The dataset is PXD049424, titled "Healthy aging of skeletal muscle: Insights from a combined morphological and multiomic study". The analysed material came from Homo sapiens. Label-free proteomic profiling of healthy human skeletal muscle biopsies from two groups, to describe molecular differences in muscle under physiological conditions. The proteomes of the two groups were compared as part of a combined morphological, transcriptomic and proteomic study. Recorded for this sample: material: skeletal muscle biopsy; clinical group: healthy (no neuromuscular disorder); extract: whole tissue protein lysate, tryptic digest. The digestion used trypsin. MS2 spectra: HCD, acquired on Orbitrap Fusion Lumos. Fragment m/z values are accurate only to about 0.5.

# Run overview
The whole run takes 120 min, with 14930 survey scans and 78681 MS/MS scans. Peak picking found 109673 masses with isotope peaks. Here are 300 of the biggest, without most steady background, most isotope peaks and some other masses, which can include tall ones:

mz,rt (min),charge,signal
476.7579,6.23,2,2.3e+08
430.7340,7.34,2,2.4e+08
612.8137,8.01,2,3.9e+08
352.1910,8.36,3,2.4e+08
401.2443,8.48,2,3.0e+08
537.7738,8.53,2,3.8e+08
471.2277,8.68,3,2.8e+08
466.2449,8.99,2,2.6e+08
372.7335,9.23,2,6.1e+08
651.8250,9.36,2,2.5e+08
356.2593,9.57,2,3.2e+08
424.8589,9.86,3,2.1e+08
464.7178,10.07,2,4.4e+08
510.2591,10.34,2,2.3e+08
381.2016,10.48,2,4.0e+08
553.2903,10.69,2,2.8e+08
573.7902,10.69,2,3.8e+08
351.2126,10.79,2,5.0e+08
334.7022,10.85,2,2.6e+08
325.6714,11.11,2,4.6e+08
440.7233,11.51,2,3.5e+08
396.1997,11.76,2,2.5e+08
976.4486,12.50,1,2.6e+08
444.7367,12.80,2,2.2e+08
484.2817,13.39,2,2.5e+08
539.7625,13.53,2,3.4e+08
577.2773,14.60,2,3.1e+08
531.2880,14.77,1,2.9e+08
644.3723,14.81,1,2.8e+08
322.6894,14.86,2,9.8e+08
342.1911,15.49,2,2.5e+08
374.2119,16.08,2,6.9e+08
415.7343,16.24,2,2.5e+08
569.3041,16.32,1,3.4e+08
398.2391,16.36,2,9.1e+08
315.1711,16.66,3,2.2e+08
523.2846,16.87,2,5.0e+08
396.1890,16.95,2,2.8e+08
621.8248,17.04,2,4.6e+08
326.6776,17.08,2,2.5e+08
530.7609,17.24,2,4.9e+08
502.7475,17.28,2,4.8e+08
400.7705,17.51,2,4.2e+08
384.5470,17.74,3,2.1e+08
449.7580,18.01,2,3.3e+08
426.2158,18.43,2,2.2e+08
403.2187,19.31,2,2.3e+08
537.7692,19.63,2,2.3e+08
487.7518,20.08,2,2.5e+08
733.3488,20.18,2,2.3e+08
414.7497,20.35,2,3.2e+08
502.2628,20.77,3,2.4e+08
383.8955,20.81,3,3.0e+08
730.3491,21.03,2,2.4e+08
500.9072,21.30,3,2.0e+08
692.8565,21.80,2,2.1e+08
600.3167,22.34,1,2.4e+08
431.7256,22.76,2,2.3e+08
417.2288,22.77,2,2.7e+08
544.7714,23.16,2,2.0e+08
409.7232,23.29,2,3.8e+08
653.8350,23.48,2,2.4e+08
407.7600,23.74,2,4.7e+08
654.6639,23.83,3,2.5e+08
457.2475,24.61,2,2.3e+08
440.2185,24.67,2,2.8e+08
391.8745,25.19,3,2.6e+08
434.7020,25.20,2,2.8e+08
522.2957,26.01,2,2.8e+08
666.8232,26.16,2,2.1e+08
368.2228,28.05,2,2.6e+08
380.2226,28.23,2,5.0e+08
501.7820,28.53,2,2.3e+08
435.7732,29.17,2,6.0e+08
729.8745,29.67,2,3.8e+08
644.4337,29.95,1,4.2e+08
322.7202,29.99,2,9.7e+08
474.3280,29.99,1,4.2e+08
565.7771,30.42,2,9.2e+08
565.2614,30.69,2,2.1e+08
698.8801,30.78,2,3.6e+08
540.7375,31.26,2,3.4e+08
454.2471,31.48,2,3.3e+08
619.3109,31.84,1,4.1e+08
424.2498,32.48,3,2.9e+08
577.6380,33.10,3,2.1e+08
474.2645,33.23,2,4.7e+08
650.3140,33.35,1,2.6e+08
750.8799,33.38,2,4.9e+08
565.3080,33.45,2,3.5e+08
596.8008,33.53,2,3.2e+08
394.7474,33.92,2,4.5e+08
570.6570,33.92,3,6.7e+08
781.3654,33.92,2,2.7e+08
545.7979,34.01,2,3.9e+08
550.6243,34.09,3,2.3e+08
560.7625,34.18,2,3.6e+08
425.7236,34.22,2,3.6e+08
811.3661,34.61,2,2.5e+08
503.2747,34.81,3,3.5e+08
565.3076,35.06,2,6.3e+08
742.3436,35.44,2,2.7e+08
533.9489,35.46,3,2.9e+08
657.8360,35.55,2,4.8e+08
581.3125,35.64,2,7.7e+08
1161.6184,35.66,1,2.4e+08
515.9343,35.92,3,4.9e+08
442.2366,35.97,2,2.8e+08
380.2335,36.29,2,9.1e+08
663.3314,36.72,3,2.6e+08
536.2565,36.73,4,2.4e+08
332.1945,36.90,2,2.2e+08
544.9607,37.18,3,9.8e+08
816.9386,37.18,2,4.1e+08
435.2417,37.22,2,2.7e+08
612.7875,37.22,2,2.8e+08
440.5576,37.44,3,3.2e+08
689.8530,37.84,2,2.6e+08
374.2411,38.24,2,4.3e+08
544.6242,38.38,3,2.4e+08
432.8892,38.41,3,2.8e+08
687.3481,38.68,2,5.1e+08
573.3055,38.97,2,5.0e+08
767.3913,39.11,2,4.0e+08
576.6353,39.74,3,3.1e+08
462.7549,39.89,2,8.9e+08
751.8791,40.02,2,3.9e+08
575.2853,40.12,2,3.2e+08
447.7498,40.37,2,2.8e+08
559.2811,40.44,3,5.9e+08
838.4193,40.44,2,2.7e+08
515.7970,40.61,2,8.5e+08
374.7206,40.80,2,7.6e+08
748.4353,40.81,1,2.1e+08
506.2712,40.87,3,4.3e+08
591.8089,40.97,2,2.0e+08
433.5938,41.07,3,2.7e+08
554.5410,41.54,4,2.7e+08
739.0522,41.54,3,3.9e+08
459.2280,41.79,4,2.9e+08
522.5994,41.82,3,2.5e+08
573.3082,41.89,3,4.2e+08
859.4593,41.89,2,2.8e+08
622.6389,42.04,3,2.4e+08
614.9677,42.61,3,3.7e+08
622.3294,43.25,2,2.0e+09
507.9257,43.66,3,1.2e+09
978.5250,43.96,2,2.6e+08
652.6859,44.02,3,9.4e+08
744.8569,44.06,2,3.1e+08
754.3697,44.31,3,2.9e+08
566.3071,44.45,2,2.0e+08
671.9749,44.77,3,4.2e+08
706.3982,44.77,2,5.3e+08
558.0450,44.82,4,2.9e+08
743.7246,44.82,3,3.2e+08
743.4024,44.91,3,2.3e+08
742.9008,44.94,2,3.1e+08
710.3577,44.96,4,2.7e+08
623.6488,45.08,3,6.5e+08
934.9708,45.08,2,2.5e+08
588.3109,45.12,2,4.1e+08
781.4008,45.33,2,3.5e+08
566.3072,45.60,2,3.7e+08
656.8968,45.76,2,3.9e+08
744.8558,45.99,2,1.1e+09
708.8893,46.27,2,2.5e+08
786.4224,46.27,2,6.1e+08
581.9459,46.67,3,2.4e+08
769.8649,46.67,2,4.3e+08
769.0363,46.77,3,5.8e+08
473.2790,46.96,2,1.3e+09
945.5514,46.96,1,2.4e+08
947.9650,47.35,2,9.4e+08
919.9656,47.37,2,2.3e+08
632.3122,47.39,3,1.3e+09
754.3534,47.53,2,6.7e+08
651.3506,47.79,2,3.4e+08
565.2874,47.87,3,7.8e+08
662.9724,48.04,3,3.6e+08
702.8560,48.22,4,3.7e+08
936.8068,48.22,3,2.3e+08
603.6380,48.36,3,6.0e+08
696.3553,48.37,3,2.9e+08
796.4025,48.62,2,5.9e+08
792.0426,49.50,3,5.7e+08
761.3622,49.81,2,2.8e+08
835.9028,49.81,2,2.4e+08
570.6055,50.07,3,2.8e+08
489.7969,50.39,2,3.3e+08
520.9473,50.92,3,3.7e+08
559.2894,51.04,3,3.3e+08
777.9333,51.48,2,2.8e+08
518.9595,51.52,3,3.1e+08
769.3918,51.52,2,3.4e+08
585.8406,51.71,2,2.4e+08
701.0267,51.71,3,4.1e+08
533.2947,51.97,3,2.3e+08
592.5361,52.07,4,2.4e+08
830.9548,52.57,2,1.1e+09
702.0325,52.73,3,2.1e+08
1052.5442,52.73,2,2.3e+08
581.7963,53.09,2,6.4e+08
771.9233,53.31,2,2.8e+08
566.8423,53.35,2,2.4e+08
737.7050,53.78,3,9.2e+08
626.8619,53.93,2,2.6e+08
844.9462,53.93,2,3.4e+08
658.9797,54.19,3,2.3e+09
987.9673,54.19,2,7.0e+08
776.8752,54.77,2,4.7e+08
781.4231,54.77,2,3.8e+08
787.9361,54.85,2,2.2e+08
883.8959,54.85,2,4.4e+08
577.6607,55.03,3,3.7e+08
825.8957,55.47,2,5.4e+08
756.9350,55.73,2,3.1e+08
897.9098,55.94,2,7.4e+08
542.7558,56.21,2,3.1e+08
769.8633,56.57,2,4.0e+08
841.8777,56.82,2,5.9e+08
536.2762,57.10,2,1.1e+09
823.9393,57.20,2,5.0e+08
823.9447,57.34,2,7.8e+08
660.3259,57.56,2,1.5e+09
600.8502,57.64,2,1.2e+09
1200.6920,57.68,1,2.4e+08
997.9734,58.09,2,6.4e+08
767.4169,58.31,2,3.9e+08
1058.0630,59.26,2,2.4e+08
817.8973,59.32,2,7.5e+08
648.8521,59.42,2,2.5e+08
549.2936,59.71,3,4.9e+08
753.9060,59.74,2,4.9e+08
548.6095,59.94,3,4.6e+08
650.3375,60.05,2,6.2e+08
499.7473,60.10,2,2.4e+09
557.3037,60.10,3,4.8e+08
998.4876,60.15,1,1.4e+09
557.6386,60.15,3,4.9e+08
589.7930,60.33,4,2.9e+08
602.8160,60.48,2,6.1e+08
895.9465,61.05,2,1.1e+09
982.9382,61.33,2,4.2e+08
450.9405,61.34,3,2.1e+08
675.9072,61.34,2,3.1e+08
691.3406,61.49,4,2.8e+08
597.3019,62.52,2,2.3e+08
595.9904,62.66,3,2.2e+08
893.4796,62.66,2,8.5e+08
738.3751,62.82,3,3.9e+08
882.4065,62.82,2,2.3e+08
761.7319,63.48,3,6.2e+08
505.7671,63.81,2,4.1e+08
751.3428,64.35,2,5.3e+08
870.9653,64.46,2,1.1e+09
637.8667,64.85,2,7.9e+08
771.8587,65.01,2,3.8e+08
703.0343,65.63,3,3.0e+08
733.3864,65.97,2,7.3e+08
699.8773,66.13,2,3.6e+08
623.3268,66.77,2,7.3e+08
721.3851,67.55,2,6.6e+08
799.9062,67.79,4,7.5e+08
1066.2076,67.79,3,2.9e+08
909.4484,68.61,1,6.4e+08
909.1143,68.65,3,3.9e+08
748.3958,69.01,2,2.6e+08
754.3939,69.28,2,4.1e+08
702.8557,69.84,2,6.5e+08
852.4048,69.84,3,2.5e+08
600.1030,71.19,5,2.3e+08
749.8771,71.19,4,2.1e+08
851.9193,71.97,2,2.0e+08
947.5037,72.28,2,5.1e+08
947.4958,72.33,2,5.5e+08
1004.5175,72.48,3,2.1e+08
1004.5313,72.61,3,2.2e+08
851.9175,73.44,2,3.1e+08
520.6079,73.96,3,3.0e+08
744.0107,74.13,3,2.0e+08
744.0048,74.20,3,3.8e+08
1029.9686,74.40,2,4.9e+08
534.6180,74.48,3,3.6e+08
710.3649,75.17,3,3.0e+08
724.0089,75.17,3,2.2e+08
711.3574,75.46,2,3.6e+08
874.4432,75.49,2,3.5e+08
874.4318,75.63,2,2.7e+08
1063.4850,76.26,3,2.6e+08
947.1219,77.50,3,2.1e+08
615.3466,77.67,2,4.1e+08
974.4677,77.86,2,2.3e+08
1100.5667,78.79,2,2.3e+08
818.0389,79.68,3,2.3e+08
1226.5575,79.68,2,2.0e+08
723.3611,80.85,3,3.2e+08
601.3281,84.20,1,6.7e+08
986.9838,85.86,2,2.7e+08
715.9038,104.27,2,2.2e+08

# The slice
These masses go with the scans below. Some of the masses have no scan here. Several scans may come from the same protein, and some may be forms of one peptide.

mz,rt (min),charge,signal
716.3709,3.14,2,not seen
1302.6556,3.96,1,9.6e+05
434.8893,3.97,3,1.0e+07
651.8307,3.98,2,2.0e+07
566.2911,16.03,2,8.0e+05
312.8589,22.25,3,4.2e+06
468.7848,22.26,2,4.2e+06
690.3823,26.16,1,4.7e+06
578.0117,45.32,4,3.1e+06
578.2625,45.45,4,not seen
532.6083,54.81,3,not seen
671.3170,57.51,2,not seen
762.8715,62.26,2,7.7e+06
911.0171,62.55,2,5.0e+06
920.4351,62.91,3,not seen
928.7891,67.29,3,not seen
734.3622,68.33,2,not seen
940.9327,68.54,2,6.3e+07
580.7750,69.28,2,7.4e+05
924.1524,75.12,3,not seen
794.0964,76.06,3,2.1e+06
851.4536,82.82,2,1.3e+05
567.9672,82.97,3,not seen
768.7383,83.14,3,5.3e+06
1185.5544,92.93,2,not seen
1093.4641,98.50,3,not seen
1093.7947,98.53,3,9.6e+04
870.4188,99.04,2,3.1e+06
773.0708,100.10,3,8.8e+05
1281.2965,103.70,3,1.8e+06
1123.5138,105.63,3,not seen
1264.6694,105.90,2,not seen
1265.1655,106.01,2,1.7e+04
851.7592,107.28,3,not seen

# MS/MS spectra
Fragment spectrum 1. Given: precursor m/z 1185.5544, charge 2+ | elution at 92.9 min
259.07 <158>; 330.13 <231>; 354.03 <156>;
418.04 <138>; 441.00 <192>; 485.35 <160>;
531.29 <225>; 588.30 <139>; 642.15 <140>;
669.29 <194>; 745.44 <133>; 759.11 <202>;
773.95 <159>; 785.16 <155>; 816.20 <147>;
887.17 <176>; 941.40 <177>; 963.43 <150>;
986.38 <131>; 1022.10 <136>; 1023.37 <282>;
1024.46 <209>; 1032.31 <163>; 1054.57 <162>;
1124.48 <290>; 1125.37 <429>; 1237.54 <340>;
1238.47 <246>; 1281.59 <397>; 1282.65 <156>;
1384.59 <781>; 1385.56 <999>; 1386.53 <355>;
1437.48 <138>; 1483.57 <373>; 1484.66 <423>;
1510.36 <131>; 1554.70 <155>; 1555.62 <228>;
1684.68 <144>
What each peak is: 418.04 is y(3) +NER; 531.29 is y(4) +I; 1023.37 is y(8); 1124.48 is y(9) +T; 1237.54 is y(10) +L; 1384.59 is y(11) +F; 1483.57 is y(12) +V; 1554.70 is y(13) +A; 330.13 is b(3) +EAE; 816.20 is b(7); 887.17 is b(8) +A; 986.38 is b(9) +V; 441.00 is b(4)-H2O; 669.29 is b(6)-H2O; 1024.46 is y(8) isotope; 1238.47 is y(10) isotope; 1484.66 is y(12) isotope
Sequences that fit:
#1 EAEELDEAVFLTSFEEINER (prob. 90%)

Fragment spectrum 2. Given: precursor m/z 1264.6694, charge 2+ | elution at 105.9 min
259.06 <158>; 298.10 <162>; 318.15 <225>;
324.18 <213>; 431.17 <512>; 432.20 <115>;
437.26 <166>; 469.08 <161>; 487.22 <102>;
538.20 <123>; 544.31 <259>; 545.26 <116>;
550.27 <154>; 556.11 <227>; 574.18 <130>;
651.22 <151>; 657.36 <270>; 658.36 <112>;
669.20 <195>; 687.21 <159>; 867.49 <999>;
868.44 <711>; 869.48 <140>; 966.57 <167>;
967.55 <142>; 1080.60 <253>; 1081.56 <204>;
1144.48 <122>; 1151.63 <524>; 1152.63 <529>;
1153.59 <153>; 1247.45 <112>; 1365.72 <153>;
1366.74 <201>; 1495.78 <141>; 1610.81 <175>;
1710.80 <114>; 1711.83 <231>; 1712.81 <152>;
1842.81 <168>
What each peak is: 318.15 is y(3) +GNK; 431.17 is y(4) +L; 544.31 is y(5) +I; 657.36 is y(6) +L; 867.49 is y(8) +PI; 966.57 is y(9) +V; 1080.60 is y(10) +N; 1151.63 is y(11) +A; 1365.72 is y(13) +TI; 1710.80 is y(16) +TDE; 259.06 is b(2) +EE; 487.22 is b(4) +LD; 574.18 is b(5) +S; 687.21 is b(6) +L; 469.08 is b(4)-H2O; 556.11 is b(5)-H2O; 669.20 is b(6)-H2O; 432.20 is y(4) isotope; 545.26 is y(5) isotope; 658.36 is y(6) isotope; 868.44 is y(8) isotope; 1081.56 is y(10) isotope
Sequences that fit:
#1 EELDSLMTDETIANVPILILGNK (prob. 99%)

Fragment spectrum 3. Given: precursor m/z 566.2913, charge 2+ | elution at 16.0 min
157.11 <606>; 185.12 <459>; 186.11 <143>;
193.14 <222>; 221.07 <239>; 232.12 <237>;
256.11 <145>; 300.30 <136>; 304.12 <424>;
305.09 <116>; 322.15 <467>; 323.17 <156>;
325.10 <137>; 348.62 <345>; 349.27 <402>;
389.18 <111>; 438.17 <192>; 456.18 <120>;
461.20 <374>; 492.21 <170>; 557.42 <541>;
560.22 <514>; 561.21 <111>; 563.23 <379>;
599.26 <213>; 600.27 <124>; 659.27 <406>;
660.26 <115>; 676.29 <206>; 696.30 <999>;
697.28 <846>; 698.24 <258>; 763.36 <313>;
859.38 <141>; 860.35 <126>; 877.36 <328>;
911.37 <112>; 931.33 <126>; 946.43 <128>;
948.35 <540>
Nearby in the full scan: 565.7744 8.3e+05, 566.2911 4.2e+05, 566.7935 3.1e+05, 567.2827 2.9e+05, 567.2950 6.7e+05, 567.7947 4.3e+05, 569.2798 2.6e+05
What each peak is: 232.12 is y(2) +GR; 461.20 is y(5) +GGD; 560.22 is y(6) +V; 659.27 is y(7) +V; 859.38 is y(9) +SL; 946.43 is y(10) +S; 157.11 is y(1)-H2O; 256.11 is b(3)-NH3; 456.18 is b(5)-NH3; 557.42 is prec-H2O 2+; 561.21 is y(6) isotope; 660.26 is y(7) isotope
Sequences that fit:
#1 QGSSLVVGGDGR (prob. 99%)

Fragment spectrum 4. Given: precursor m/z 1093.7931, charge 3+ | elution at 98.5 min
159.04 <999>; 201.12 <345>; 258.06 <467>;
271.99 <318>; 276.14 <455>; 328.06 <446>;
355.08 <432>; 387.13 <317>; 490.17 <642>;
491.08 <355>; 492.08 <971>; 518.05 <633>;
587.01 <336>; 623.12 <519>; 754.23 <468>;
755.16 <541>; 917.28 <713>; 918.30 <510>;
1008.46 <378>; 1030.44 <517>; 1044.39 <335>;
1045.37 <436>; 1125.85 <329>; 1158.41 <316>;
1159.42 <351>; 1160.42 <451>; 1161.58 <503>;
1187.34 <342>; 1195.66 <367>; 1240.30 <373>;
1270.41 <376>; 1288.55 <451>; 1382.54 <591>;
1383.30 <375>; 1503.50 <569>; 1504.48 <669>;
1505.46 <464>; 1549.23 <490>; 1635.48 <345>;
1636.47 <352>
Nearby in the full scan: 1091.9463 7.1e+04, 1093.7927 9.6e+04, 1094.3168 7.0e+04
What each peak is: 276.14 is y(2) +EK; 492.08 is y(4) +SE; 623.12 is y(5) +M; 754.23 is y(6) +M; 917.28 is y(7) +Y; 1030.44 is y(8) +L; 1159.42 is y(9) +E; 1503.50 is y(12) +SEQ; 328.06 is b(3) +AQQ; 1187.34 is b(10); 159.04 is imm W; 918.30 is y(7) isotope
Sequences that fit:
#1 AQQYYFDAAEAEAWMSEQELYMMSEEK with an M+1 precursor (prob. 65%)
#2 AQQYYFDAAEAEAWMSEQ(+0.98)ELYMMSEEK (prob. 25%)
Deamidation and a 13C precursor both add about 1 Da.

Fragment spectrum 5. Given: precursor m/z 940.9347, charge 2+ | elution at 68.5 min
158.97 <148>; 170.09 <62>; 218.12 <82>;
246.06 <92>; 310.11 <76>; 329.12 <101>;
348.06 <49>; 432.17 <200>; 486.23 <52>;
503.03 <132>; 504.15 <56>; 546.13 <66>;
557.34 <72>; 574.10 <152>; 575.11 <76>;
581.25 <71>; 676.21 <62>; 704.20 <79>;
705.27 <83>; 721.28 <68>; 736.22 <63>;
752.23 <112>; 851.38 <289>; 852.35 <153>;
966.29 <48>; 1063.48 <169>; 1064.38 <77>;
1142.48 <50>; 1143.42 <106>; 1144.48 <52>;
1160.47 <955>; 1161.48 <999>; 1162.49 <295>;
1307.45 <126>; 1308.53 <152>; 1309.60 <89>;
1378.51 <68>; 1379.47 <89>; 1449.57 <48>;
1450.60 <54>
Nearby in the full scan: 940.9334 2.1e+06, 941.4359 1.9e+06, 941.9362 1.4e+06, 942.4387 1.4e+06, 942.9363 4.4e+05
What each peak is: 310.11 is y(2) +YK; 752.23 is y(7); 851.38 is y(8) +V; 966.29 is y(9) +D; 1063.48 is y(10) +P; 1160.47 is y(11) +P; 581.25 is y(11) 2+; 1307.45 is y(12) +F; 1378.51 is y(13) +A; 1449.57 is y(14) +A; 246.06 is b(2) +NM; 432.17 is b(3) +W; 503.03 is b(4) +A; 574.10 is b(5) +A; 721.28 is b(6) +F; 1142.48 is y(11)-H2O; 1143.42 is y(11)-NH3; 486.23 is b(4)-NH3; 557.34 is b(5)-NH3; 704.20 is b(6)-NH3; 218.12 is a(2); 546.13 is a(5); 158.97 is imm W; 504.15 is b(4) isotope; 575.11 is b(5) isotope; 852.35 is y(8) isotope; 1064.38 is y(10) isotope; 1144.48 is y(11)-NH3 isotope; 1450.60 is y(14) isotope
Sequences that fit:
#1 NMWAAFPPDVGGNVDYK (prob. 99%)

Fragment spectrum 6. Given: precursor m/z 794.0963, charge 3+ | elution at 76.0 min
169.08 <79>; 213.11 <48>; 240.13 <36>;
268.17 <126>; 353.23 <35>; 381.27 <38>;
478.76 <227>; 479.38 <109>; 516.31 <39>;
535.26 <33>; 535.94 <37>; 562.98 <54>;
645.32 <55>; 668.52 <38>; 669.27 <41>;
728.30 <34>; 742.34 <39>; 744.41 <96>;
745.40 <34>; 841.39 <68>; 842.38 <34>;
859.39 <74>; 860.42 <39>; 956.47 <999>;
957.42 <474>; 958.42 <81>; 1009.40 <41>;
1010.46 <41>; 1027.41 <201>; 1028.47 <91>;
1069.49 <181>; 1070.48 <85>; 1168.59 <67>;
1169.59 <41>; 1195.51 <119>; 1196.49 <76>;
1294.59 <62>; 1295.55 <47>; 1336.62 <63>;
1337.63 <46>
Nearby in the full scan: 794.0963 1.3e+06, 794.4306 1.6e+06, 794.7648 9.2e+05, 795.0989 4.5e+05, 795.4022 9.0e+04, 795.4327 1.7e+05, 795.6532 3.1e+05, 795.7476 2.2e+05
What each peak is: none
Sequences that fit: no reliable match

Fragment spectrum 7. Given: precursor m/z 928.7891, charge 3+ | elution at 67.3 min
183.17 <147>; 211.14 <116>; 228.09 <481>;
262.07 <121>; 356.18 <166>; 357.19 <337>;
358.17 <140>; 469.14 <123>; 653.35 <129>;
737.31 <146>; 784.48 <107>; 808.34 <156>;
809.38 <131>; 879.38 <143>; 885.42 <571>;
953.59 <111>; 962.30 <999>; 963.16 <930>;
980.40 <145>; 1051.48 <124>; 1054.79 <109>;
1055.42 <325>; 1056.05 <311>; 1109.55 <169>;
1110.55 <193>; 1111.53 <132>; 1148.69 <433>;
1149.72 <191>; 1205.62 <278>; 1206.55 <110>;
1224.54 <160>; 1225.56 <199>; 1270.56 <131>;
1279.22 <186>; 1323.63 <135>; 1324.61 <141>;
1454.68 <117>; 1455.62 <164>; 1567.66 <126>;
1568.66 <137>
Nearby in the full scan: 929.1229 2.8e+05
What each peak is: 357.19 is y(3) +PLK; 653.35 is y(6) +PAQ; 1109.55 is y(9) +NWR; 1224.54 is y(10) +D; 1323.63 is y(11) +V; 1454.68 is y(12) +M; 1567.66 is y(13) +L; 784.48 is y(13) 2+; 962.30 is y(16) 2+ +PEE; 1055.42 is y(18) 2+ +GE; 228.09 is b(2) +LN; 1110.55 is y(19)-H2O 2+; 211.14 is b(2)-NH3; 1324.61 is y(11) isotope; 1568.66 is y(13) isotope
Sequences that fit:
#1 LNFNGEGEPEELMVDNWRPAQPLK with an M+1 precursor (prob. 55%)
#2 LNFN(+0.98)GEGEPEELMVDNWRPAQPLK (prob. 25%)

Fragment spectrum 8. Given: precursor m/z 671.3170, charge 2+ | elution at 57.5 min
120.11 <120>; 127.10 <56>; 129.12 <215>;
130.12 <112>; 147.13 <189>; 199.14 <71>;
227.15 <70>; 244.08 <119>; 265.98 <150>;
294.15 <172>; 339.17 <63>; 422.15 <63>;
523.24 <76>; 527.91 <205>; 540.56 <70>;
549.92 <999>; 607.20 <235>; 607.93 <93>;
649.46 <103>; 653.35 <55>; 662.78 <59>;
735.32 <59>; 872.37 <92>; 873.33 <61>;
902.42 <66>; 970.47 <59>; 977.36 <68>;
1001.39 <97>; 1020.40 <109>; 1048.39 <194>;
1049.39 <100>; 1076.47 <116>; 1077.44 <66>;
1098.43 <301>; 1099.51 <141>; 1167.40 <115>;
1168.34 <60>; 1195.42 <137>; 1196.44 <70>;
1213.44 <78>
What each peak is: 147.13 is y(1) +K; 294.15 is y(2) +F; 422.15 is y(4) +GA; 523.24 is y(5) +T; 735.32 is y(7) +VI; 1001.39 is y(9) +E(+21.98)D; 1098.43 is y(10) +P; 549.92 is y(10) 2+; 1213.44 is y(11) +D; 129.12 is b(2) +GA; 244.08 is b(3) +D; 607.20 is b(6) +PE(+21.98)D; 977.36 is b(10); 1048.39 is b(11) +A; 1195.42 is b(12) +F; 902.42 is b(9)-H2O; 1020.40 is a(11); 1167.40 is a(12); 120.11 is imm F; 1049.39 is b(11) isotope; 1099.51 is y(10) isotope
Sequences that fit:
#1 GADPEDVITGAFK and a sodium ion in place of a proton (+21.982 Da), position not fixed by the fragments (prob. 90%)

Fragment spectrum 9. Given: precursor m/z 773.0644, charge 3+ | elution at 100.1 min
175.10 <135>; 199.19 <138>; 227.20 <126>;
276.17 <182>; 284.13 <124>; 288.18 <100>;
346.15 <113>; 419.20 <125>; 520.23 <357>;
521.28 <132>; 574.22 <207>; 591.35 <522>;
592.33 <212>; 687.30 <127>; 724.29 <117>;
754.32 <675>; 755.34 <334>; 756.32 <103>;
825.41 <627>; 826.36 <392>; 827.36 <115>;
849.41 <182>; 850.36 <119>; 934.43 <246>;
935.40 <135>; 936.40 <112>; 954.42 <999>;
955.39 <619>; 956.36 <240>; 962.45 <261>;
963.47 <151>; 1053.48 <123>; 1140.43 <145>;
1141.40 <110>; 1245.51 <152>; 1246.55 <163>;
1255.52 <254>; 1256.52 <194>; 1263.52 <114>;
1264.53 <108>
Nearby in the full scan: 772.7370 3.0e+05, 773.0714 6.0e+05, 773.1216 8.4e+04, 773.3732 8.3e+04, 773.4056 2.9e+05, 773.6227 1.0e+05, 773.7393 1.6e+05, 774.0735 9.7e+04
What each peak is: 175.10 is y(1) +R; 288.18 is y(2) +L; 419.20 is y(3) +M; 591.35 is y(5) +AT; 754.32 is y(6) +Y; 825.41 is y(7) +A; 954.42 is y(8) +E; 1053.48 is y(9) +V; 1140.43 is y(10) +S; 1255.52 is y(11) +D; 276.17 is b(2) +FK; 849.41 is b(7); 962.45 is b(8) +I; 1263.52 is b(11) +VDS; 574.22 is y(5)-NH3; 1246.55 is b(11)-NH3; 520.23 is y(4) or b(4); 592.33 is y(5) isotope; 755.34 is y(6) isotope; 826.36 is y(7) isotope; 850.36 is b(7) isotope; 955.39 is y(8) isotope; 963.47 is b(8) isotope; 1141.40 is y(10) isotope; 1256.52 is y(11) isotope; 1264.53 is b(11) isotope
Sequences that fit:
#1 FKPFTVEIVDSVEAYATMLR with an M+1 precursor (prob. 45%)

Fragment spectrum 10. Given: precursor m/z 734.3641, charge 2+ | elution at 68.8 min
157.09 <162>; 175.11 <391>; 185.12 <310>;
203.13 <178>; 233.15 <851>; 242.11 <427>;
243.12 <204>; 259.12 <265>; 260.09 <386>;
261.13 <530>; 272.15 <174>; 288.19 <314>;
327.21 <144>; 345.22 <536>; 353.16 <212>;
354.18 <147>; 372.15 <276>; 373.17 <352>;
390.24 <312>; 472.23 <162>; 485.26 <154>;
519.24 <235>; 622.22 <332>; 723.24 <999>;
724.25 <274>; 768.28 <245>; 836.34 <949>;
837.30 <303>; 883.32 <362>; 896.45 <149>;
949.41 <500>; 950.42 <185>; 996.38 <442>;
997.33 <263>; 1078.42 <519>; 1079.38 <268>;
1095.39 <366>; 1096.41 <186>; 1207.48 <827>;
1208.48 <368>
What each peak is: 175.11 is y(1) +R; 622.22 is y(5); 723.24 is y(6) +T; 836.34 is y(7) +L; 949.41 is y(8) +L; 1078.42 is y(9) +E; 1207.48 is y(10) +E; 261.13 is b(2) +FL; 390.24 is b(3) +E; 519.24 is b(4) +E; 157.09 is y(1)-H2O; 272.15 is y(2)-H2O; 353.16 is y(6)-H2O 2+; 372.15 is b(3)-H2O; 233.15 is a(2); 724.25 is y(6) isotope; 837.30 is y(7) isotope; 950.42 is y(8) isotope; 1079.38 is y(9) isotope; 1208.48 is y(10) isotope
Sequences that fit:
#1 FLEELLTTQCDR (prob. 99%)

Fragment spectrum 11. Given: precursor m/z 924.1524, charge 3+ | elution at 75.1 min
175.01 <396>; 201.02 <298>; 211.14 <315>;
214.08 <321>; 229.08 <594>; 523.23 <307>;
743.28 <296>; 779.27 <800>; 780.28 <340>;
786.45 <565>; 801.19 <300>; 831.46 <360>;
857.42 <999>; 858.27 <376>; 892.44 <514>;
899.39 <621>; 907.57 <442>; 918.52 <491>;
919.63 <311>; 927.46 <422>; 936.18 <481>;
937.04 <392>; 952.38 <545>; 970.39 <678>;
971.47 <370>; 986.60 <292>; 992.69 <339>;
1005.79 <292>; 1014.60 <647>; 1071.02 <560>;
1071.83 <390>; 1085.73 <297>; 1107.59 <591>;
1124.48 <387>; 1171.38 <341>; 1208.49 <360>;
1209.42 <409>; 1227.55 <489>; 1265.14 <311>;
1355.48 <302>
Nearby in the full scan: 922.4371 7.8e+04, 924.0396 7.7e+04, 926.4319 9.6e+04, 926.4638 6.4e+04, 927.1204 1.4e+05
What each peak is: 175.01 is y(1) +R; 786.45 is y(6); 857.42 is y(7) +A; 970.39 is y(8) +L; 1107.59 is y(9) +H; 1208.49 is y(10) +T; 1355.48 is y(11) +F; 936.18 is y(16) 2+; 1014.60 is y(18) 2+ +GV; 1071.02 is y(19) 2+ +L; 1265.14 is y(23) 2+; 743.28 is b(7); 899.39 is b(9) +GV; 214.08 is a(2); 1005.79 is y(18)-H2O 2+ or y(18)-NH3 2+; 1085.73 is b(11) or b(20) 2+; 858.27 is y(7) isotope; 971.47 is y(8) isotope
Sequences that fit:
#1 KLGCEVLGVSVDSQFTHLAWINTPR (prob. 99%)

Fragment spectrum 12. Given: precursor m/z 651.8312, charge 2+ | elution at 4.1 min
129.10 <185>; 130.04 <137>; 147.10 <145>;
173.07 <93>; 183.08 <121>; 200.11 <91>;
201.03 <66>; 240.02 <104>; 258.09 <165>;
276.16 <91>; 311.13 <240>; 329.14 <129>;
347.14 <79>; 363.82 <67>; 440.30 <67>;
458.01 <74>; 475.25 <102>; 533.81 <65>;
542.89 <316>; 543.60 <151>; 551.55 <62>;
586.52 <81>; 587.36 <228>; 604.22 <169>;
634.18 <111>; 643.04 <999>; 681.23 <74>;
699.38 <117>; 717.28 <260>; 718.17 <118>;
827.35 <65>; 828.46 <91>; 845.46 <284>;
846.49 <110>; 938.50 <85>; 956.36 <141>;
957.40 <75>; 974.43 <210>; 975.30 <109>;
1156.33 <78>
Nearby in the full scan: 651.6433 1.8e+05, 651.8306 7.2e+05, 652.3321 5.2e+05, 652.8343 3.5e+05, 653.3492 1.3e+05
What each peak is: 147.10 is y(1) +K; 276.16 is y(2) +E; 347.14 is y(3) +A; 475.25 is y(4) +Q; 604.22 is y(5) +E; 717.28 is y(6) +L; 845.46 is y(7) +K; 974.43 is y(8) +E; 587.36 is y(10) 2+ +AQ; 201.03 is b(2) +EA; 329.14 is b(3) +Q; 699.38 is b(6) +EKL; 956.36 is b(8) +EQ; 129.10 is y(1)-H2O; 258.09 is y(2)-H2O; 827.35 is y(7)-H2O; 542.89 is y(9)-H2O 2+; 183.08 is b(2)-H2O; 311.13 is b(3)-H2O; 440.30 is b(4)-H2O; 681.23 is b(6)-H2O; 938.50 is b(8)-H2O; 173.07 is a(2); 828.46 is b(7) or y(7)-NH3; 643.04 is prec-H2O 2+; 718.17 is y(6) isotope; 846.49 is y(7) isotope; 975.30 is y(8) isotope
Sequences that fit:
#1 EAQEKLEQAEK (prob. 99%)

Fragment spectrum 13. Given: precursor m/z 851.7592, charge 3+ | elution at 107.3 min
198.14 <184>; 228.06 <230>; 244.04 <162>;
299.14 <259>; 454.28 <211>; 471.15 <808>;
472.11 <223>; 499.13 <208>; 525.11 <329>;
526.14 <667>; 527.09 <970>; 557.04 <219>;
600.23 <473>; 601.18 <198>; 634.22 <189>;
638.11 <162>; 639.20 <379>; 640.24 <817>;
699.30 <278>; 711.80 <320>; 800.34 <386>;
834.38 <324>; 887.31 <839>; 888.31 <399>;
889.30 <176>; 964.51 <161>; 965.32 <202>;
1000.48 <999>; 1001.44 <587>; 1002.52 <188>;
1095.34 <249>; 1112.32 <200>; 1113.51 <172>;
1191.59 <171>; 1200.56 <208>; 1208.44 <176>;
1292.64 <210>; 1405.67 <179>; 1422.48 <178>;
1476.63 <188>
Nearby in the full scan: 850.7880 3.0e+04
What each peak is: 471.15 is y(4); 600.23 is y(5) +E; 699.30 is y(6) +V; 800.34 is y(7) +T; 887.31 is y(8) +S; 1000.48 is y(9) +I; 1113.51 is y(10) +I; 1200.56 is y(11) +S; 965.32 is b(9); 1112.32 is b(10) +F; 834.38 is b(15) 2+; 634.22 is b(6)-NH3; 1095.34 is b(10)-NH3; 1208.44 is b(11)-NH3; 1422.48 is b(13)-H2O; 711.80 is b(13)-H2O 2+; 472.11 is y(4) isotope; 601.18 is y(5) isotope; 888.31 is y(8) isotope; 1001.44 is y(9) isotope
Sequences that fit:
#1 QSSANYAENFIQSIISTVEPAQR (prob. 90%)

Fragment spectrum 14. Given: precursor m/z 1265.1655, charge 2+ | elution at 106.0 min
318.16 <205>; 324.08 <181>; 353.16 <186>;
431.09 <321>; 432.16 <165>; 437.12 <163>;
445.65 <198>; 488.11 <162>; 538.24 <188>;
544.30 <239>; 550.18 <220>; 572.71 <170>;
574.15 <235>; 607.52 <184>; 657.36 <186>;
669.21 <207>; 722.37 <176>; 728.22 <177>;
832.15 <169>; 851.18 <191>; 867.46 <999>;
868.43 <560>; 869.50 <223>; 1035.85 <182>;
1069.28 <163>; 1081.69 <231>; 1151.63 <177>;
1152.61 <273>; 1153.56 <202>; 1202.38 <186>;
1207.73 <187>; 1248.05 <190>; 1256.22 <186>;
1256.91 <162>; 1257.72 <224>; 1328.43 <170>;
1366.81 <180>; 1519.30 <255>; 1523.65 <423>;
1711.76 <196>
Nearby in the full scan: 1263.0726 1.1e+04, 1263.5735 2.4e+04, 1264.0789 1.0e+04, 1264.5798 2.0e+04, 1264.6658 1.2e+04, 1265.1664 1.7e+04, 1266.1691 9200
Against scan 2, this peptide measures about 0.99 Da heavier. Recurring here: scan 2's b(5), y(3), y(4), y(5), y(6) and y(8).
What each peak is: 318.16 is y(3) +GNK; 431.09 is y(4) +L; 544.30 is y(5) +I; 657.36 is y(6) +L; 867.46 is y(8) +PI; 1081.69 is y(10) +N(+0.98)V; 1152.61 is y(11) +A; 1366.81 is y(13) +TI; 1711.76 is y(16) +TDE; 574.15 is b(5); 669.21 is b(6)-H2O; 1256.22 is prec-H2O 2+; 1256.91 is prec-NH3 2+; 868.43 is y(8) isotope; 1153.56 is y(11) isotope
Sequences that fit:
#1 EELDSLMTDETIAN(+0.98)VPILILGNK (prob. 65%)
#2 EELDSLMTDETIANVPILILGNK with an M+1 precursor (prob. 15%)
Deamidation and a 13C precursor both add about 1 Da.

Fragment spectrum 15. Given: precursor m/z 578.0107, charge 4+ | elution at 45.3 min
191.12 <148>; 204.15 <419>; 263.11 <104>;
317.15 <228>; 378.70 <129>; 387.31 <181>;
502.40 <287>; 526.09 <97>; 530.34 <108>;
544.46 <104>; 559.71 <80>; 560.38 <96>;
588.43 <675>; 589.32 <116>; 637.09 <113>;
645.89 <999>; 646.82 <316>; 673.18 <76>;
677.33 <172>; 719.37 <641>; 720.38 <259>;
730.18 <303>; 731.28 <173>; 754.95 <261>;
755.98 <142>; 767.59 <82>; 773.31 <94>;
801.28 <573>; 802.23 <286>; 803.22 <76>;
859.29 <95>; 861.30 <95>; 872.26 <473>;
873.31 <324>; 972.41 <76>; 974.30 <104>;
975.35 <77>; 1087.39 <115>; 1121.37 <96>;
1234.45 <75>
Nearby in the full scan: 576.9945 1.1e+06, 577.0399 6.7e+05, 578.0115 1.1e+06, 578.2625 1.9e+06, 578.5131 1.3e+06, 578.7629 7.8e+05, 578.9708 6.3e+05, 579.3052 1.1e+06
What each peak is: 204.15 is y(2) +GK; 317.15 is y(3) +L; 502.40 is y(9) 2+; 559.71 is y(10) 2+ +D; 588.43 is y(11) 2+ +G; 645.89 is y(12) 2+ +D; 719.37 is y(13) 2+ +F; 754.95 is y(14) 2+ +A; 526.09 is b(5); 673.18 is b(6) +F; 730.18 is b(7) +G; 801.28 is b(8) +A; 872.26 is b(9) +A; 773.31 is a(8); 731.28 is b(7) isotope; 802.23 is b(8) isotope; 873.31 is b(9) isotope
Sequences that fit:
#1 SGEHDFGAAFDGDGDRNMILGK (prob. 99%)

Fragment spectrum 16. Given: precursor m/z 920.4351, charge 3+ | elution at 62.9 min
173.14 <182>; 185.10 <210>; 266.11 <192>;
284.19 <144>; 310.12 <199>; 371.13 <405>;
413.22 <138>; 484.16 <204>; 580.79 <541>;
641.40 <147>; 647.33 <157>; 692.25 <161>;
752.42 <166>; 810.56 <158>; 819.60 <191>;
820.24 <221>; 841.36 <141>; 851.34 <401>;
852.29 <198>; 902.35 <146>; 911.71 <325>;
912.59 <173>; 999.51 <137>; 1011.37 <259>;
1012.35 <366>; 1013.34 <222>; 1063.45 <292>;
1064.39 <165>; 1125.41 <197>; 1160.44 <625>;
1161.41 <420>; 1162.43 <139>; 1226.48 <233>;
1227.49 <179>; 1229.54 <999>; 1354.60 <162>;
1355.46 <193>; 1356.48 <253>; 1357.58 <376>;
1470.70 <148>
What each peak is: 310.12 is y(2) +YK; 752.42 is y(7); 851.34 is y(8) +V; 1063.45 is y(10) +PD; 1160.44 is y(11) +P; 580.79 is y(11) 2+; 852.29 is y(8) isotope; 1064.39 is y(10) isotope; 1161.41 is y(11) isotope
Sequences that fit:
#1 FSQEEIKNM(+15.99)WAAFPPDVGGNVDYK with an M+1 precursor (prob. 85%)

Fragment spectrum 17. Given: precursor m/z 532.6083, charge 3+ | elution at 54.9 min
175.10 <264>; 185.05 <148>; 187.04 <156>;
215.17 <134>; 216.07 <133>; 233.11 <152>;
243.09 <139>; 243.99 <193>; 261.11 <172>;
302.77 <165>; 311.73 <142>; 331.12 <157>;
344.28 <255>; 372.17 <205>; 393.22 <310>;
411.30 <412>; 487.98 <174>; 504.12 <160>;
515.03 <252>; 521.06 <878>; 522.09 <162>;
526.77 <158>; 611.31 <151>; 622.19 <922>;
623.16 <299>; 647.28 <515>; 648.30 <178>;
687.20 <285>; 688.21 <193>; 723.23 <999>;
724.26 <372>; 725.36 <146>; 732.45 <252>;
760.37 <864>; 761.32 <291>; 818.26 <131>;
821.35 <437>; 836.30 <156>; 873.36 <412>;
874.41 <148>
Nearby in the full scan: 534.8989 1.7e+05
Relative to scan 10, this peptide measures about 128.09 Da heavier. The peaks in common include scan 10's y(1), y(5), y(6) and y(7). Shifted by that mass: scan 10's b(4) to 647.28 (b(5) here).
What each peak is: 175.10 is y(1) +R; 393.22 is y(3) +CD; 521.06 is y(4) +Q; 261.11 is y(4) 2+; 622.19 is y(5) +T; 311.73 is y(5) 2+; 723.23 is y(6) +T; 836.30 is y(7) +L; 647.28 is b(5); 760.37 is b(6) +L; 873.36 is b(7) +L; 487.98 is b(8) 2+ +T; 504.12 is y(4)-NH3; 526.77 is prec-H2O 3+; 522.09 is y(4) isotope; 623.16 is y(5) isotope; 648.30 is b(5) isotope; 724.26 is y(6) isotope; 761.32 is b(6) isotope; 874.41 is b(7) isotope
Sequences that fit:
#1 KFLEELLTTQCDR (prob. 99%)

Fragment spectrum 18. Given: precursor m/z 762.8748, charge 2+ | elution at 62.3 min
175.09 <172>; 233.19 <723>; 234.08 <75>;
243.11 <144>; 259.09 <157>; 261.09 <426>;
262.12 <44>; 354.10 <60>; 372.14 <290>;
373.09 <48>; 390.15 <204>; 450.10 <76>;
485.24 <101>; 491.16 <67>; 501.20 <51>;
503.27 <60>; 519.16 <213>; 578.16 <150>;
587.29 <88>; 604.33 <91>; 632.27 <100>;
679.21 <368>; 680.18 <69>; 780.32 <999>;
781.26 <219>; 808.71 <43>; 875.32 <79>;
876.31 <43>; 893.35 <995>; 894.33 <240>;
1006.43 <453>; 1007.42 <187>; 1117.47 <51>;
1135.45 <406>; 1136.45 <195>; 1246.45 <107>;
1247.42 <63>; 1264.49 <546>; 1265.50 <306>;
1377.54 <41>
Relative to scan 10, this peptide measures about 57.02 Da heavier. Recurring here: that scan's b(2), b(3), b(4) and y(1). Moved by the same mass: scan 10's y(5) to 679.21, y(6) to 780.32, y(7) to 893.35, y(8) to 1006.43, y(9) to 1135.45.
What each peak is: 175.09 is y(1) +R; 450.10 is y(3) +C(+57.02)D; 578.16 is y(4) +Q; 679.21 is y(5) +T; 780.32 is y(6) +T; 893.35 is y(7) +L; 1006.43 is y(8) +L; 1135.45 is y(9) +E; 1264.49 is y(10) +E; 1377.54 is y(11) +L; 261.09 is b(2) +FL; 390.15 is b(3) +E; 519.16 is b(4) +E; 632.27 is b(5) +L; 875.32 is y(7)-H2O; 1117.47 is y(9)-H2O; 1246.45 is y(10)-H2O; 243.11 is b(2)-H2O; 372.14 is b(3)-H2O; 501.20 is b(4)-H2O; 233.19 is a(2); 491.16 is a(4); 604.33 is a(5); 680.18 is y(5) isotope; 781.26 is y(6) isotope; 894.33 is y(7) isotope; 1007.42 is y(8) isotope; 1136.45 is y(9) isotope; 1265.50 is y(10) isotope
Sequences that fit:
#1 FLEELLTTQC(+57.02)DR (prob. 99%)

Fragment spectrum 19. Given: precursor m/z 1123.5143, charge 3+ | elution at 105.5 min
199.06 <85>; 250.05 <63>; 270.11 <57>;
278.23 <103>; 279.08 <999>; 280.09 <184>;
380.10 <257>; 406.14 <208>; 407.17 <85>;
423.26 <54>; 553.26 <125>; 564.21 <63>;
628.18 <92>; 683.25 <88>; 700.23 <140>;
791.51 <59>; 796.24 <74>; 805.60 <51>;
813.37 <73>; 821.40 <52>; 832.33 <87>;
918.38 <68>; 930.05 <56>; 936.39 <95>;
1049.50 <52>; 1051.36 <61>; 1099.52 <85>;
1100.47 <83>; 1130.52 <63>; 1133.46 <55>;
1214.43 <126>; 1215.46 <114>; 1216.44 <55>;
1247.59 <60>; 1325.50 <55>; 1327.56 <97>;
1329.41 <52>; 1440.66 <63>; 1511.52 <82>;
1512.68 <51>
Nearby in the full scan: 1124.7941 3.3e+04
What each peak is: 279.08 is y(2) +PY; 380.10 is y(3) +T; 936.39 is y(8); 1099.52 is y(9) +Y; 1214.43 is y(10) +D; 1327.56 is y(11) +L; 1440.66 is y(12) +L; 1511.52 is y(13) +A; 278.23 is b(2) +NY; 406.14 is b(3) +Q; 553.26 is b(4) +F; 700.23 is b(5) +F; 813.37 is b(6) +I; 918.38 is y(8)-H2O; 683.25 is b(5)-NH3; 796.24 is b(6)-NH3; 250.05 is a(2); 1215.46 is y(10) isotope; 1512.68 is y(13) isotope
Sequences that fit:
#1 NYQFFIGENMNPDGMVALLDYREDGVTPY (prob. 99%)

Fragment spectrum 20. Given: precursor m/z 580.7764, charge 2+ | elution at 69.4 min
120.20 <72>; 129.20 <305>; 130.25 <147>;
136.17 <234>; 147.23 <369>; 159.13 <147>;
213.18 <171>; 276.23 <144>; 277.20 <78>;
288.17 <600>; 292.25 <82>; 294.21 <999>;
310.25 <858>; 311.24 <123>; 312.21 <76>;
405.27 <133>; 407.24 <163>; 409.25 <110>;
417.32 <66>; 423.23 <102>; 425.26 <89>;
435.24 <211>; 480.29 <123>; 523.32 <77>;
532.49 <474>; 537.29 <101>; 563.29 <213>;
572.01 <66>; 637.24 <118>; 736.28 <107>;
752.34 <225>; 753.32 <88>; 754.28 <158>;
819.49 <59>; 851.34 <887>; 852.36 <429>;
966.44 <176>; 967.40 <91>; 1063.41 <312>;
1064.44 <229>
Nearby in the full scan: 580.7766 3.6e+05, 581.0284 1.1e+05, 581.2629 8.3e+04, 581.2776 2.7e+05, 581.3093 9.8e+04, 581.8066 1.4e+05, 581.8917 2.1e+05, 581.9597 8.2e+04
Against scan 5, this peptide measures about 720.32 Da lighter. The peaks in common include that scan's y(7), y(9) and y(10).
What each peak is: 147.23 is y(1) +K; 425.26 is y(3) +DY; 752.34 is y(7); 966.44 is y(9) +DV; 1063.41 is y(10) +P; 532.49 is y(10) 2+; 409.25 is b(4); 523.32 is b(6) +GG; 637.24 is b(7) +N; 736.28 is b(8) +V; 129.20 is y(1)-H2O; 407.24 is y(3)-H2O; 417.32 is y(8)-H2O 2+; 292.25 is b(3)-H2O or y(2)-H2O; 310.25 is y(2) or b(3); 851.34 is y(8) or b(9); 572.01 is prec-H2O 2+; 136.17 is imm Y; 753.32 is y(7) isotope; 967.40 is y(9) isotope; 1064.44 is y(10) isotope
Sequences that fit:
#1 PPDVGGNVDYK (prob. 90%)

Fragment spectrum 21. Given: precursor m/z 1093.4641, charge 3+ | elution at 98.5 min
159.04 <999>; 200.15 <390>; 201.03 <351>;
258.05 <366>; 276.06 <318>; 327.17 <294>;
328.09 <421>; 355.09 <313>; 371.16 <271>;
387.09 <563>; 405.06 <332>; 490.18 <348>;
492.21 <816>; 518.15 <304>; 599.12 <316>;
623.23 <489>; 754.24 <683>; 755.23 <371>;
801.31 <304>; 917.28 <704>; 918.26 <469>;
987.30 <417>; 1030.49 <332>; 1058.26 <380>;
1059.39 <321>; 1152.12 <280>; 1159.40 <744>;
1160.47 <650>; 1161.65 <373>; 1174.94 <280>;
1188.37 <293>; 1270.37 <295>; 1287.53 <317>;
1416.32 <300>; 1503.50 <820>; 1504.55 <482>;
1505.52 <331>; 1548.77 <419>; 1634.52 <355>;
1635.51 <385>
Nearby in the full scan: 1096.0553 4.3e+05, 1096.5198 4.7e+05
What each peak is: 276.06 is y(2) +EK; 405.06 is y(3) +E; 492.21 is y(4) +S; 623.23 is y(5) +M; 754.24 is y(6) +M; 917.28 is y(7) +Y; 1030.49 is y(8) +L; 1159.40 is y(9) +E; 1287.53 is y(10) +Q; 1416.32 is y(11) +E; 1503.50 is y(12) +S; 1634.52 is y(13) +M; 200.15 is b(2) +AQ; 328.09 is b(3) +Q; 801.31 is b(6) +YYF; 987.30 is b(8) +DA; 1058.26 is b(9) +A; 1270.37 is y(10)-NH3; 159.04 is imm W; 755.23 is y(6) isotope; 918.26 is y(7) isotope; 1059.39 is b(9) isotope; 1160.47 is y(9) isotope; 1504.55 is y(12) isotope; 1635.51 is y(13) isotope
Sequences that fit:
#1 AQQYYFDAAEAEAWMSEQELYMMSEEK (prob. 99%)

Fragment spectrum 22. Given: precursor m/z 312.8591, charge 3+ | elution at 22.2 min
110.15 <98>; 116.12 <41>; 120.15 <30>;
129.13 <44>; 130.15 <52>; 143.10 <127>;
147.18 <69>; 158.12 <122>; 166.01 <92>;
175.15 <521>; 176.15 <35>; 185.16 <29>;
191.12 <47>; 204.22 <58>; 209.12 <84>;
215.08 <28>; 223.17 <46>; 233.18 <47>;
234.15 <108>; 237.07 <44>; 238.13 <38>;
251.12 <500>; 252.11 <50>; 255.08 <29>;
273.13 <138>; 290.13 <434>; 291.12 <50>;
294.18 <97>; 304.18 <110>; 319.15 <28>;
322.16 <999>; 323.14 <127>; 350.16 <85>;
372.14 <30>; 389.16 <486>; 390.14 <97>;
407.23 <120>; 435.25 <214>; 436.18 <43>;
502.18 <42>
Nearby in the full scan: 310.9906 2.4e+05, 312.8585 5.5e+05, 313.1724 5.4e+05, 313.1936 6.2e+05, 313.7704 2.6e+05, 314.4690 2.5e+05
What each peak is: 175.15 is y(1) +R; 304.18 is y(2) +E; 209.12 is y(3) 2+ +I; 294.18 is y(5) 2+ +GL; 251.12 is b(2) +HL; 350.16 is b(3) +V; 407.23 is b(4) +G; 204.22 is b(4) 2+; 158.12 is y(1)-NH3; 233.18 is b(2)-H2O; 223.17 is a(2); 322.16 is a(3); 110.15 is imm H
Sequences that fit:
#1 HLVGLIER (prob. 90%)
#2 IHALLVDR (prob. 5%)
Different peptides fit this precursor.

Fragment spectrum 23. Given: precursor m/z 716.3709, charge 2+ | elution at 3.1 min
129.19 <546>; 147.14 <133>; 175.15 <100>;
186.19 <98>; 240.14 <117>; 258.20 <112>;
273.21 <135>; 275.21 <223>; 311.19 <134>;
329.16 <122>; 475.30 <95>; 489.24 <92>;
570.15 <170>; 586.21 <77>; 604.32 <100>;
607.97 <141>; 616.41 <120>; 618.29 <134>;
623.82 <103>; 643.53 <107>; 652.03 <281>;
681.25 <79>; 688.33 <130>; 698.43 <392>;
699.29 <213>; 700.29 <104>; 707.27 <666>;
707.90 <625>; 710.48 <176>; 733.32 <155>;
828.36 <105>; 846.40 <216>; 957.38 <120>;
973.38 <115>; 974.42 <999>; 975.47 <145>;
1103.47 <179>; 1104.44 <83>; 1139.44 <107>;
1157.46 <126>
Relative to scan 12, this peptide measures about 129.08 Da heavier. The peaks in common include scan 12's b(3) and y(1). Shifted by that mass: that scan's b(6) to 828.36 (b(7) here), y(4) to 604.32 (y(5) here), y(5) to 733.32 (y(6) here), y(6) to 846.40 (y(7) here), y(7) to 974.42 (y(8) here).
What each peak is: 147.14 is y(1) +K; 275.21 is y(2) +K; 475.30 is y(4) +AE; 604.32 is y(5) +Q(+0.98); 733.32 is y(6) +E; 846.40 is y(7) +L; 974.42 is y(8) +K; 1103.47 is y(9) +E; 616.41 is y(10) 2+ +Q; 652.03 is y(11) 2+ +A; 329.16 is b(3) +EAQ; 586.21 is b(5) +EK; 828.36 is b(7) +LE; 957.38 is b(8) +Q(+0.98); 1157.46 is b(10) +AE; 258.20 is y(2)-NH3; 311.19 is b(3)-H2O; 681.25 is b(6)-H2O; 1139.44 is b(10)-H2O; 129.19 is y(1)-H2O or y(2)-H2O 2+; 707.27 is prec-H2O 2+; 975.47 is y(8) isotope; 1104.44 is y(9) isotope
Sequences that fit:
#1 EAQEKLEQ(+0.98)AEKK (prob. 98%)

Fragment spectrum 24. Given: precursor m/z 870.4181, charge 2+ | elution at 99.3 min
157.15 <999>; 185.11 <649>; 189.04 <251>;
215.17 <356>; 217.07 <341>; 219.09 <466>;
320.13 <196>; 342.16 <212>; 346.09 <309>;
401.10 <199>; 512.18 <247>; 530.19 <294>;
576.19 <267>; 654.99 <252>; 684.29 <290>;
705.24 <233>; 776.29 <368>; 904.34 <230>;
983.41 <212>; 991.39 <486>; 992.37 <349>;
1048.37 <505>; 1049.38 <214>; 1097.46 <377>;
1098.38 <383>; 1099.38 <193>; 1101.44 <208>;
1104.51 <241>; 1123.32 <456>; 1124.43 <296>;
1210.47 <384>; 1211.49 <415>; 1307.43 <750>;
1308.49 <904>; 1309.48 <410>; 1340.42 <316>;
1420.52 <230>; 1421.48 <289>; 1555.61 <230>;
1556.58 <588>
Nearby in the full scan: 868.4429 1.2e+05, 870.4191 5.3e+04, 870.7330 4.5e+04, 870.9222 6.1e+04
What each peak is: 219.09 is y(2) +SL; 320.13 is y(3) +T; 1097.46 is y(10); 1210.47 is y(11) +L; 1555.61 is y(14) +SEE; 185.11 is b(2) +AI; 401.10 is b(4) +SE; 530.19 is b(5) +E; 1307.43 is b(12); 1420.52 is b(13) +I; 512.18 is b(5)-H2O; 157.15 is a(2)
Sequences that fit:
#1 AISEELDNALNDITSL, carrying a sodium ion in place of a proton (+21.982 Da) at an undetermined site (prob. 40%)

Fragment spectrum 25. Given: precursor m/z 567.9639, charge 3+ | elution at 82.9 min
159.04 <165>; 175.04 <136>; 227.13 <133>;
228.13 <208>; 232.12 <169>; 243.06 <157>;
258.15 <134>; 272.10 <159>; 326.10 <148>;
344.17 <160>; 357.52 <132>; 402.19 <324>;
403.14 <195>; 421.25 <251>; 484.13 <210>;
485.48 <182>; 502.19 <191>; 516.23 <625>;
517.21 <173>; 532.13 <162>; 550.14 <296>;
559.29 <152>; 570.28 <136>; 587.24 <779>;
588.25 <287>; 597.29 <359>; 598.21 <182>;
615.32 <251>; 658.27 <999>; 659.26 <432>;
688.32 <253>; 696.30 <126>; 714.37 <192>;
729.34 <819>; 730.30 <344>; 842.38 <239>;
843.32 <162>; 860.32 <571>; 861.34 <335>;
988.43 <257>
What each peak is: 175.04 is y(1) +R; 232.12 is y(2) +G; 402.19 is y(4) +GI; 516.23 is y(5) +N; 587.24 is y(6) +A; 658.27 is y(7) +A; 729.34 is y(8) +A; 860.32 is y(9) +M; 988.43 is y(10) +Q; 159.04 is b(2) +SA; 272.10 is b(3) +I; 502.19 is b(5) +ET; 615.32 is b(6) +I; 714.37 is b(7) +V; 842.38 is b(8) +Q; 570.28 is y(6)-NH3; 484.13 is b(5)-H2O; 597.29 is b(6)-H2O; 696.30 is b(7)-H2O; 517.21 is y(5) isotope; 588.25 is y(6) isotope; 598.21 is b(6)-H2O isotope; 659.26 is y(7) isotope; 730.30 is y(8) isotope; 843.32 is b(8) isotope; 861.34 is y(9) isotope
Sequences that fit:
#1 SAIETIVQMAAANGIGR (prob. 90%)

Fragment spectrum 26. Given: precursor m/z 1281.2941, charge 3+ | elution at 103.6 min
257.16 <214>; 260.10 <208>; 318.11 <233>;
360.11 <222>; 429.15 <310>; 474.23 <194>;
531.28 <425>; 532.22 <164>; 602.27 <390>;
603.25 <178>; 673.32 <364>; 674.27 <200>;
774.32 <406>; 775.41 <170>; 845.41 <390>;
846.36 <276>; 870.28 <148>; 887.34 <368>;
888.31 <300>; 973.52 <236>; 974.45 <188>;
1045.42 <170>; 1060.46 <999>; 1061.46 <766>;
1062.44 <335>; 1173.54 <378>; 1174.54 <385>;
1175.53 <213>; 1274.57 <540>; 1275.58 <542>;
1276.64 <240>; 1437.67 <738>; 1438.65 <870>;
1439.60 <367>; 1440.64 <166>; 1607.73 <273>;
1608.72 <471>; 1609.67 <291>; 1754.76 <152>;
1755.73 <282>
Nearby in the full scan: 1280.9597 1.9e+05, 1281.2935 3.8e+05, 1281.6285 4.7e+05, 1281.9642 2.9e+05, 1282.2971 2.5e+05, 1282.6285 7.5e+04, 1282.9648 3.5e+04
What each peak is: 260.10 is y(2) +IK; 474.23 is y(4) +DV; 531.28 is y(5) +G; 602.27 is y(6) +A; 673.32 is y(7) +A; 774.32 is y(8) +T; 845.41 is y(9) +A; 973.52 is y(10) +Q; 1060.46 is y(11) +S; 1173.54 is y(12) +I; 1274.57 is y(13) +T; 1437.67 is y(14) +Y; 1607.73 is y(16) +GI; 1754.76 is y(17) +F; 429.15 is b(4); 887.34 is b(8); 1045.42 is b(10) +SA; 870.28 is b(8)-NH3; 1174.54 is b(11)-H2O; 532.22 is y(5) isotope; 603.25 is y(6) isotope; 674.27 is y(7) isotope; 775.41 is y(8) isotope; 1061.46 is y(11) isotope; 1175.53 is b(11)-H2O isotope
Sequences that fit:
#1 ATQQPFDVSAFNASYSDSGLFGIYTISQATAAGDVIK with an M+1 precursor (prob. 90%)

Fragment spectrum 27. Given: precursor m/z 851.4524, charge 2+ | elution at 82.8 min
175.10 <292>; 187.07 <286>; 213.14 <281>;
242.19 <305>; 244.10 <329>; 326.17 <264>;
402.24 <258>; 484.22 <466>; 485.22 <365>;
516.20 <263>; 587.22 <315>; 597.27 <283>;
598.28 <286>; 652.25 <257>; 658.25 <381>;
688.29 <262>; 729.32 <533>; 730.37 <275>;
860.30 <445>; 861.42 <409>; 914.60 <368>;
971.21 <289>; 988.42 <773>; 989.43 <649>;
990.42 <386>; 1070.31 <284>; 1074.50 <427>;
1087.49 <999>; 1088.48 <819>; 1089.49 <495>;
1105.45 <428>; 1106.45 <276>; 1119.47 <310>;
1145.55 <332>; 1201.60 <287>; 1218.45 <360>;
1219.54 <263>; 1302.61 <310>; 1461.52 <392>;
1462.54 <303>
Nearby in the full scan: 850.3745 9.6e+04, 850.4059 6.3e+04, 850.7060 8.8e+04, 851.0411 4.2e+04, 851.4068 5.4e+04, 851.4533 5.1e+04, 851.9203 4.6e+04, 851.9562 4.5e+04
The same neutral mass as scan 25, at another charge and at about the same time. The peaks in common include scan 25's y(1), y(4), y(5), y(6), y(7), y(8), y(9) and y(10).
What each peak is: 175.10 is y(1) +R; 402.24 is y(4) +GIG; 516.20 is y(5) +N; 587.22 is y(6) +A; 658.25 is y(7) +A; 729.32 is y(8) +A; 860.30 is y(9) +M; 988.42 is y(10) +Q; 1087.49 is y(11) +V; 484.22 is b(5)-H2O; 597.27 is b(6)-H2O; 598.28 is b(6)-NH3; 244.10 is a(3); 730.37 is y(8) isotope; 1088.48 is y(11) isotope
Sequences that fit:
#1 SAIETIVQMAAANGIGR (prob. 99%)

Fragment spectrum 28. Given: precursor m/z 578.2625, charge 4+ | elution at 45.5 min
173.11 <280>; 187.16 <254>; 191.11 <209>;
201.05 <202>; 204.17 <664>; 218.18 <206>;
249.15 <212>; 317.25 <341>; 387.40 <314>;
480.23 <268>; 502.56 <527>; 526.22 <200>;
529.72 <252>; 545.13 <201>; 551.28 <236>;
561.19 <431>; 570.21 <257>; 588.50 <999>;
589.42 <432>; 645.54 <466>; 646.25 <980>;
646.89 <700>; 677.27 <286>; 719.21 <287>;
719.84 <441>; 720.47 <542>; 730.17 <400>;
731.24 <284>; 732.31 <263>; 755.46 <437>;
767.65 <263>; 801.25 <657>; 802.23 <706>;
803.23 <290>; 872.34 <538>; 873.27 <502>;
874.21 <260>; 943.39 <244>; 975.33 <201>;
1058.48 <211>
What each peak is: 204.17 is y(2) +GK; 317.25 is y(3) +L; 561.19 is y(5) +MI; 502.56 is y(9) 2+; 588.50 is y(11) 2+ +GD; 646.25 is y(12) 2+ +D; 719.84 is y(13) 2+ +F; 480.23 is y(13) 3+; 526.22 is b(5); 730.17 is b(7) +FG; 801.25 is b(8) +A; 872.34 is b(9) +A; 187.16 is y(2)-NH3
Sequences that fit:
#1 SGEHDFGAAFDGDGDRNMILGK with an M+1 precursor (prob. 30%)
#2 SGEHDFGAAFDGDGDRN(+0.98)MILGK (prob. 10%)

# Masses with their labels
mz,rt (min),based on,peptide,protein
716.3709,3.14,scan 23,EAQEKLEQ(+0.98)AEKK,TPM2
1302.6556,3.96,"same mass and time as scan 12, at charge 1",EAQEKLEQAEK,TPM2
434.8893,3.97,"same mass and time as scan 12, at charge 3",EAQEKLEQAEK,TPM2
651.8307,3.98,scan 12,EAQEKLEQAEK,TPM2
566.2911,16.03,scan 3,QGSSLVVGGDGR,a variant or close relative of PGM1
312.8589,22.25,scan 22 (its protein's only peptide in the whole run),HLVGLIER,TXNRD3 (rests on one peptide)
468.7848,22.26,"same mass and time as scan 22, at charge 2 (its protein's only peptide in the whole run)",HLVGLIER,TXNRD3 (rests on one peptide)
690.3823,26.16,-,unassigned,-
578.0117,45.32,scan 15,SGEHDFGAAFDGDGDRNMILGK,PGM1
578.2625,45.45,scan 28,SGEHDFGAAFDGDGDRNMILGK with an M+1 precursor (only a guess),"PGM1, if the peptide is right"
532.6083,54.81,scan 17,KFLEELLTTQCDR,MYL11
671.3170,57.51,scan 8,GADPEDVITGAFK + a sodium ion in place of a proton (+21.982 Da) (site open),MYL11
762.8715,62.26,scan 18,FLEELLTTQC(+57.02)DR,MYL11
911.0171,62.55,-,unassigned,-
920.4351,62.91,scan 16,FSQEEIKNM(+15.99)WAAFPPDVGGNVDYK with an M+1 precursor,MYL11
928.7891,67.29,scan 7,LNFNGEGEPEELMVDNWRPAQPLK with an M+1 precursor (uncertain),"CA2, if the peptide is right"
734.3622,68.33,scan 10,FLEELLTTQCDR,MYL11
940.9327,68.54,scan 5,NMWAAFPPDVGGNVDYK,MYL11
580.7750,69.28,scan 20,PPDVGGNVDYK,MYL11
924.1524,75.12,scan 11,KLGCEVLGVSVDSQFTHLAWINTPR,PRDX2
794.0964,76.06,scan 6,unassigned,-
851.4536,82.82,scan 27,SAIETIVQMAAANGIGR,a variant or close relative of PGM1
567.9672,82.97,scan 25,SAIETIVQMAAANGIGR,a variant or close relative of PGM1
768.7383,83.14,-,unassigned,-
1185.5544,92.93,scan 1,EAEELDEAVFLTSFEEINER,CMYA5
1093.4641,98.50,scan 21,AQQYYFDAAEAEAWMSEQELYMMSEEK,SPTBN1
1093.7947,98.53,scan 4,AQQYYFDAAEAEAWMSEQELYMMSEEK with an M+1 precursor (uncertain),SPTBN1
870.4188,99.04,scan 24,"AISEELDNALNDITSL and a sodium ion in place of a proton (+21.982 Da), position not fixed by the fragments (only a guess)","TPM2, if the peptide is right"
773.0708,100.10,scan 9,FKPFTVEIVDSVEAYATMLR with an M+1 precursor (only a guess),"PGM1, if the peptide is right"
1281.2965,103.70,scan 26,ATQQPFDVSAFNASYSDSGLFGIYTISQATAAGDVIK with an M+1 precursor,UQCRC2
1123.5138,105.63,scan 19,NYQFFIGENMNPDGMVALLDYREDGVTPY,TPT1
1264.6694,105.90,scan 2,EELDSLMTDETIANVPILILGNK,SAR1B
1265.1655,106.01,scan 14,EELDSLMTDETIAN(+0.98)VPILILGNK (uncertain),SAR1B
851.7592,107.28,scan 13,QSSANYAENFIQSIISTVEPAQR,PGM1

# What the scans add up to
- Scans 3, 13, 15, 25 and 27: 4 peptides of Phosphoglucomutase-1 (PGM1, P36871) or of its close relatives. Scans 9 and 28 may belong here too.
- Scans 5, 8, 10, 16, 17, 18 and 20: 6 peptides of Myosin regulatory light chain 11 (MYL11, Q96A32). These scans cover residues 93-105 and 118-154 of its 169 residues.
- Scans 12 and 23: 2 peptides of Tropomyosin beta chain (TPM2, P07951). These scans cover residues 66-77 of its 284 residues. Scan 24 may belong here too.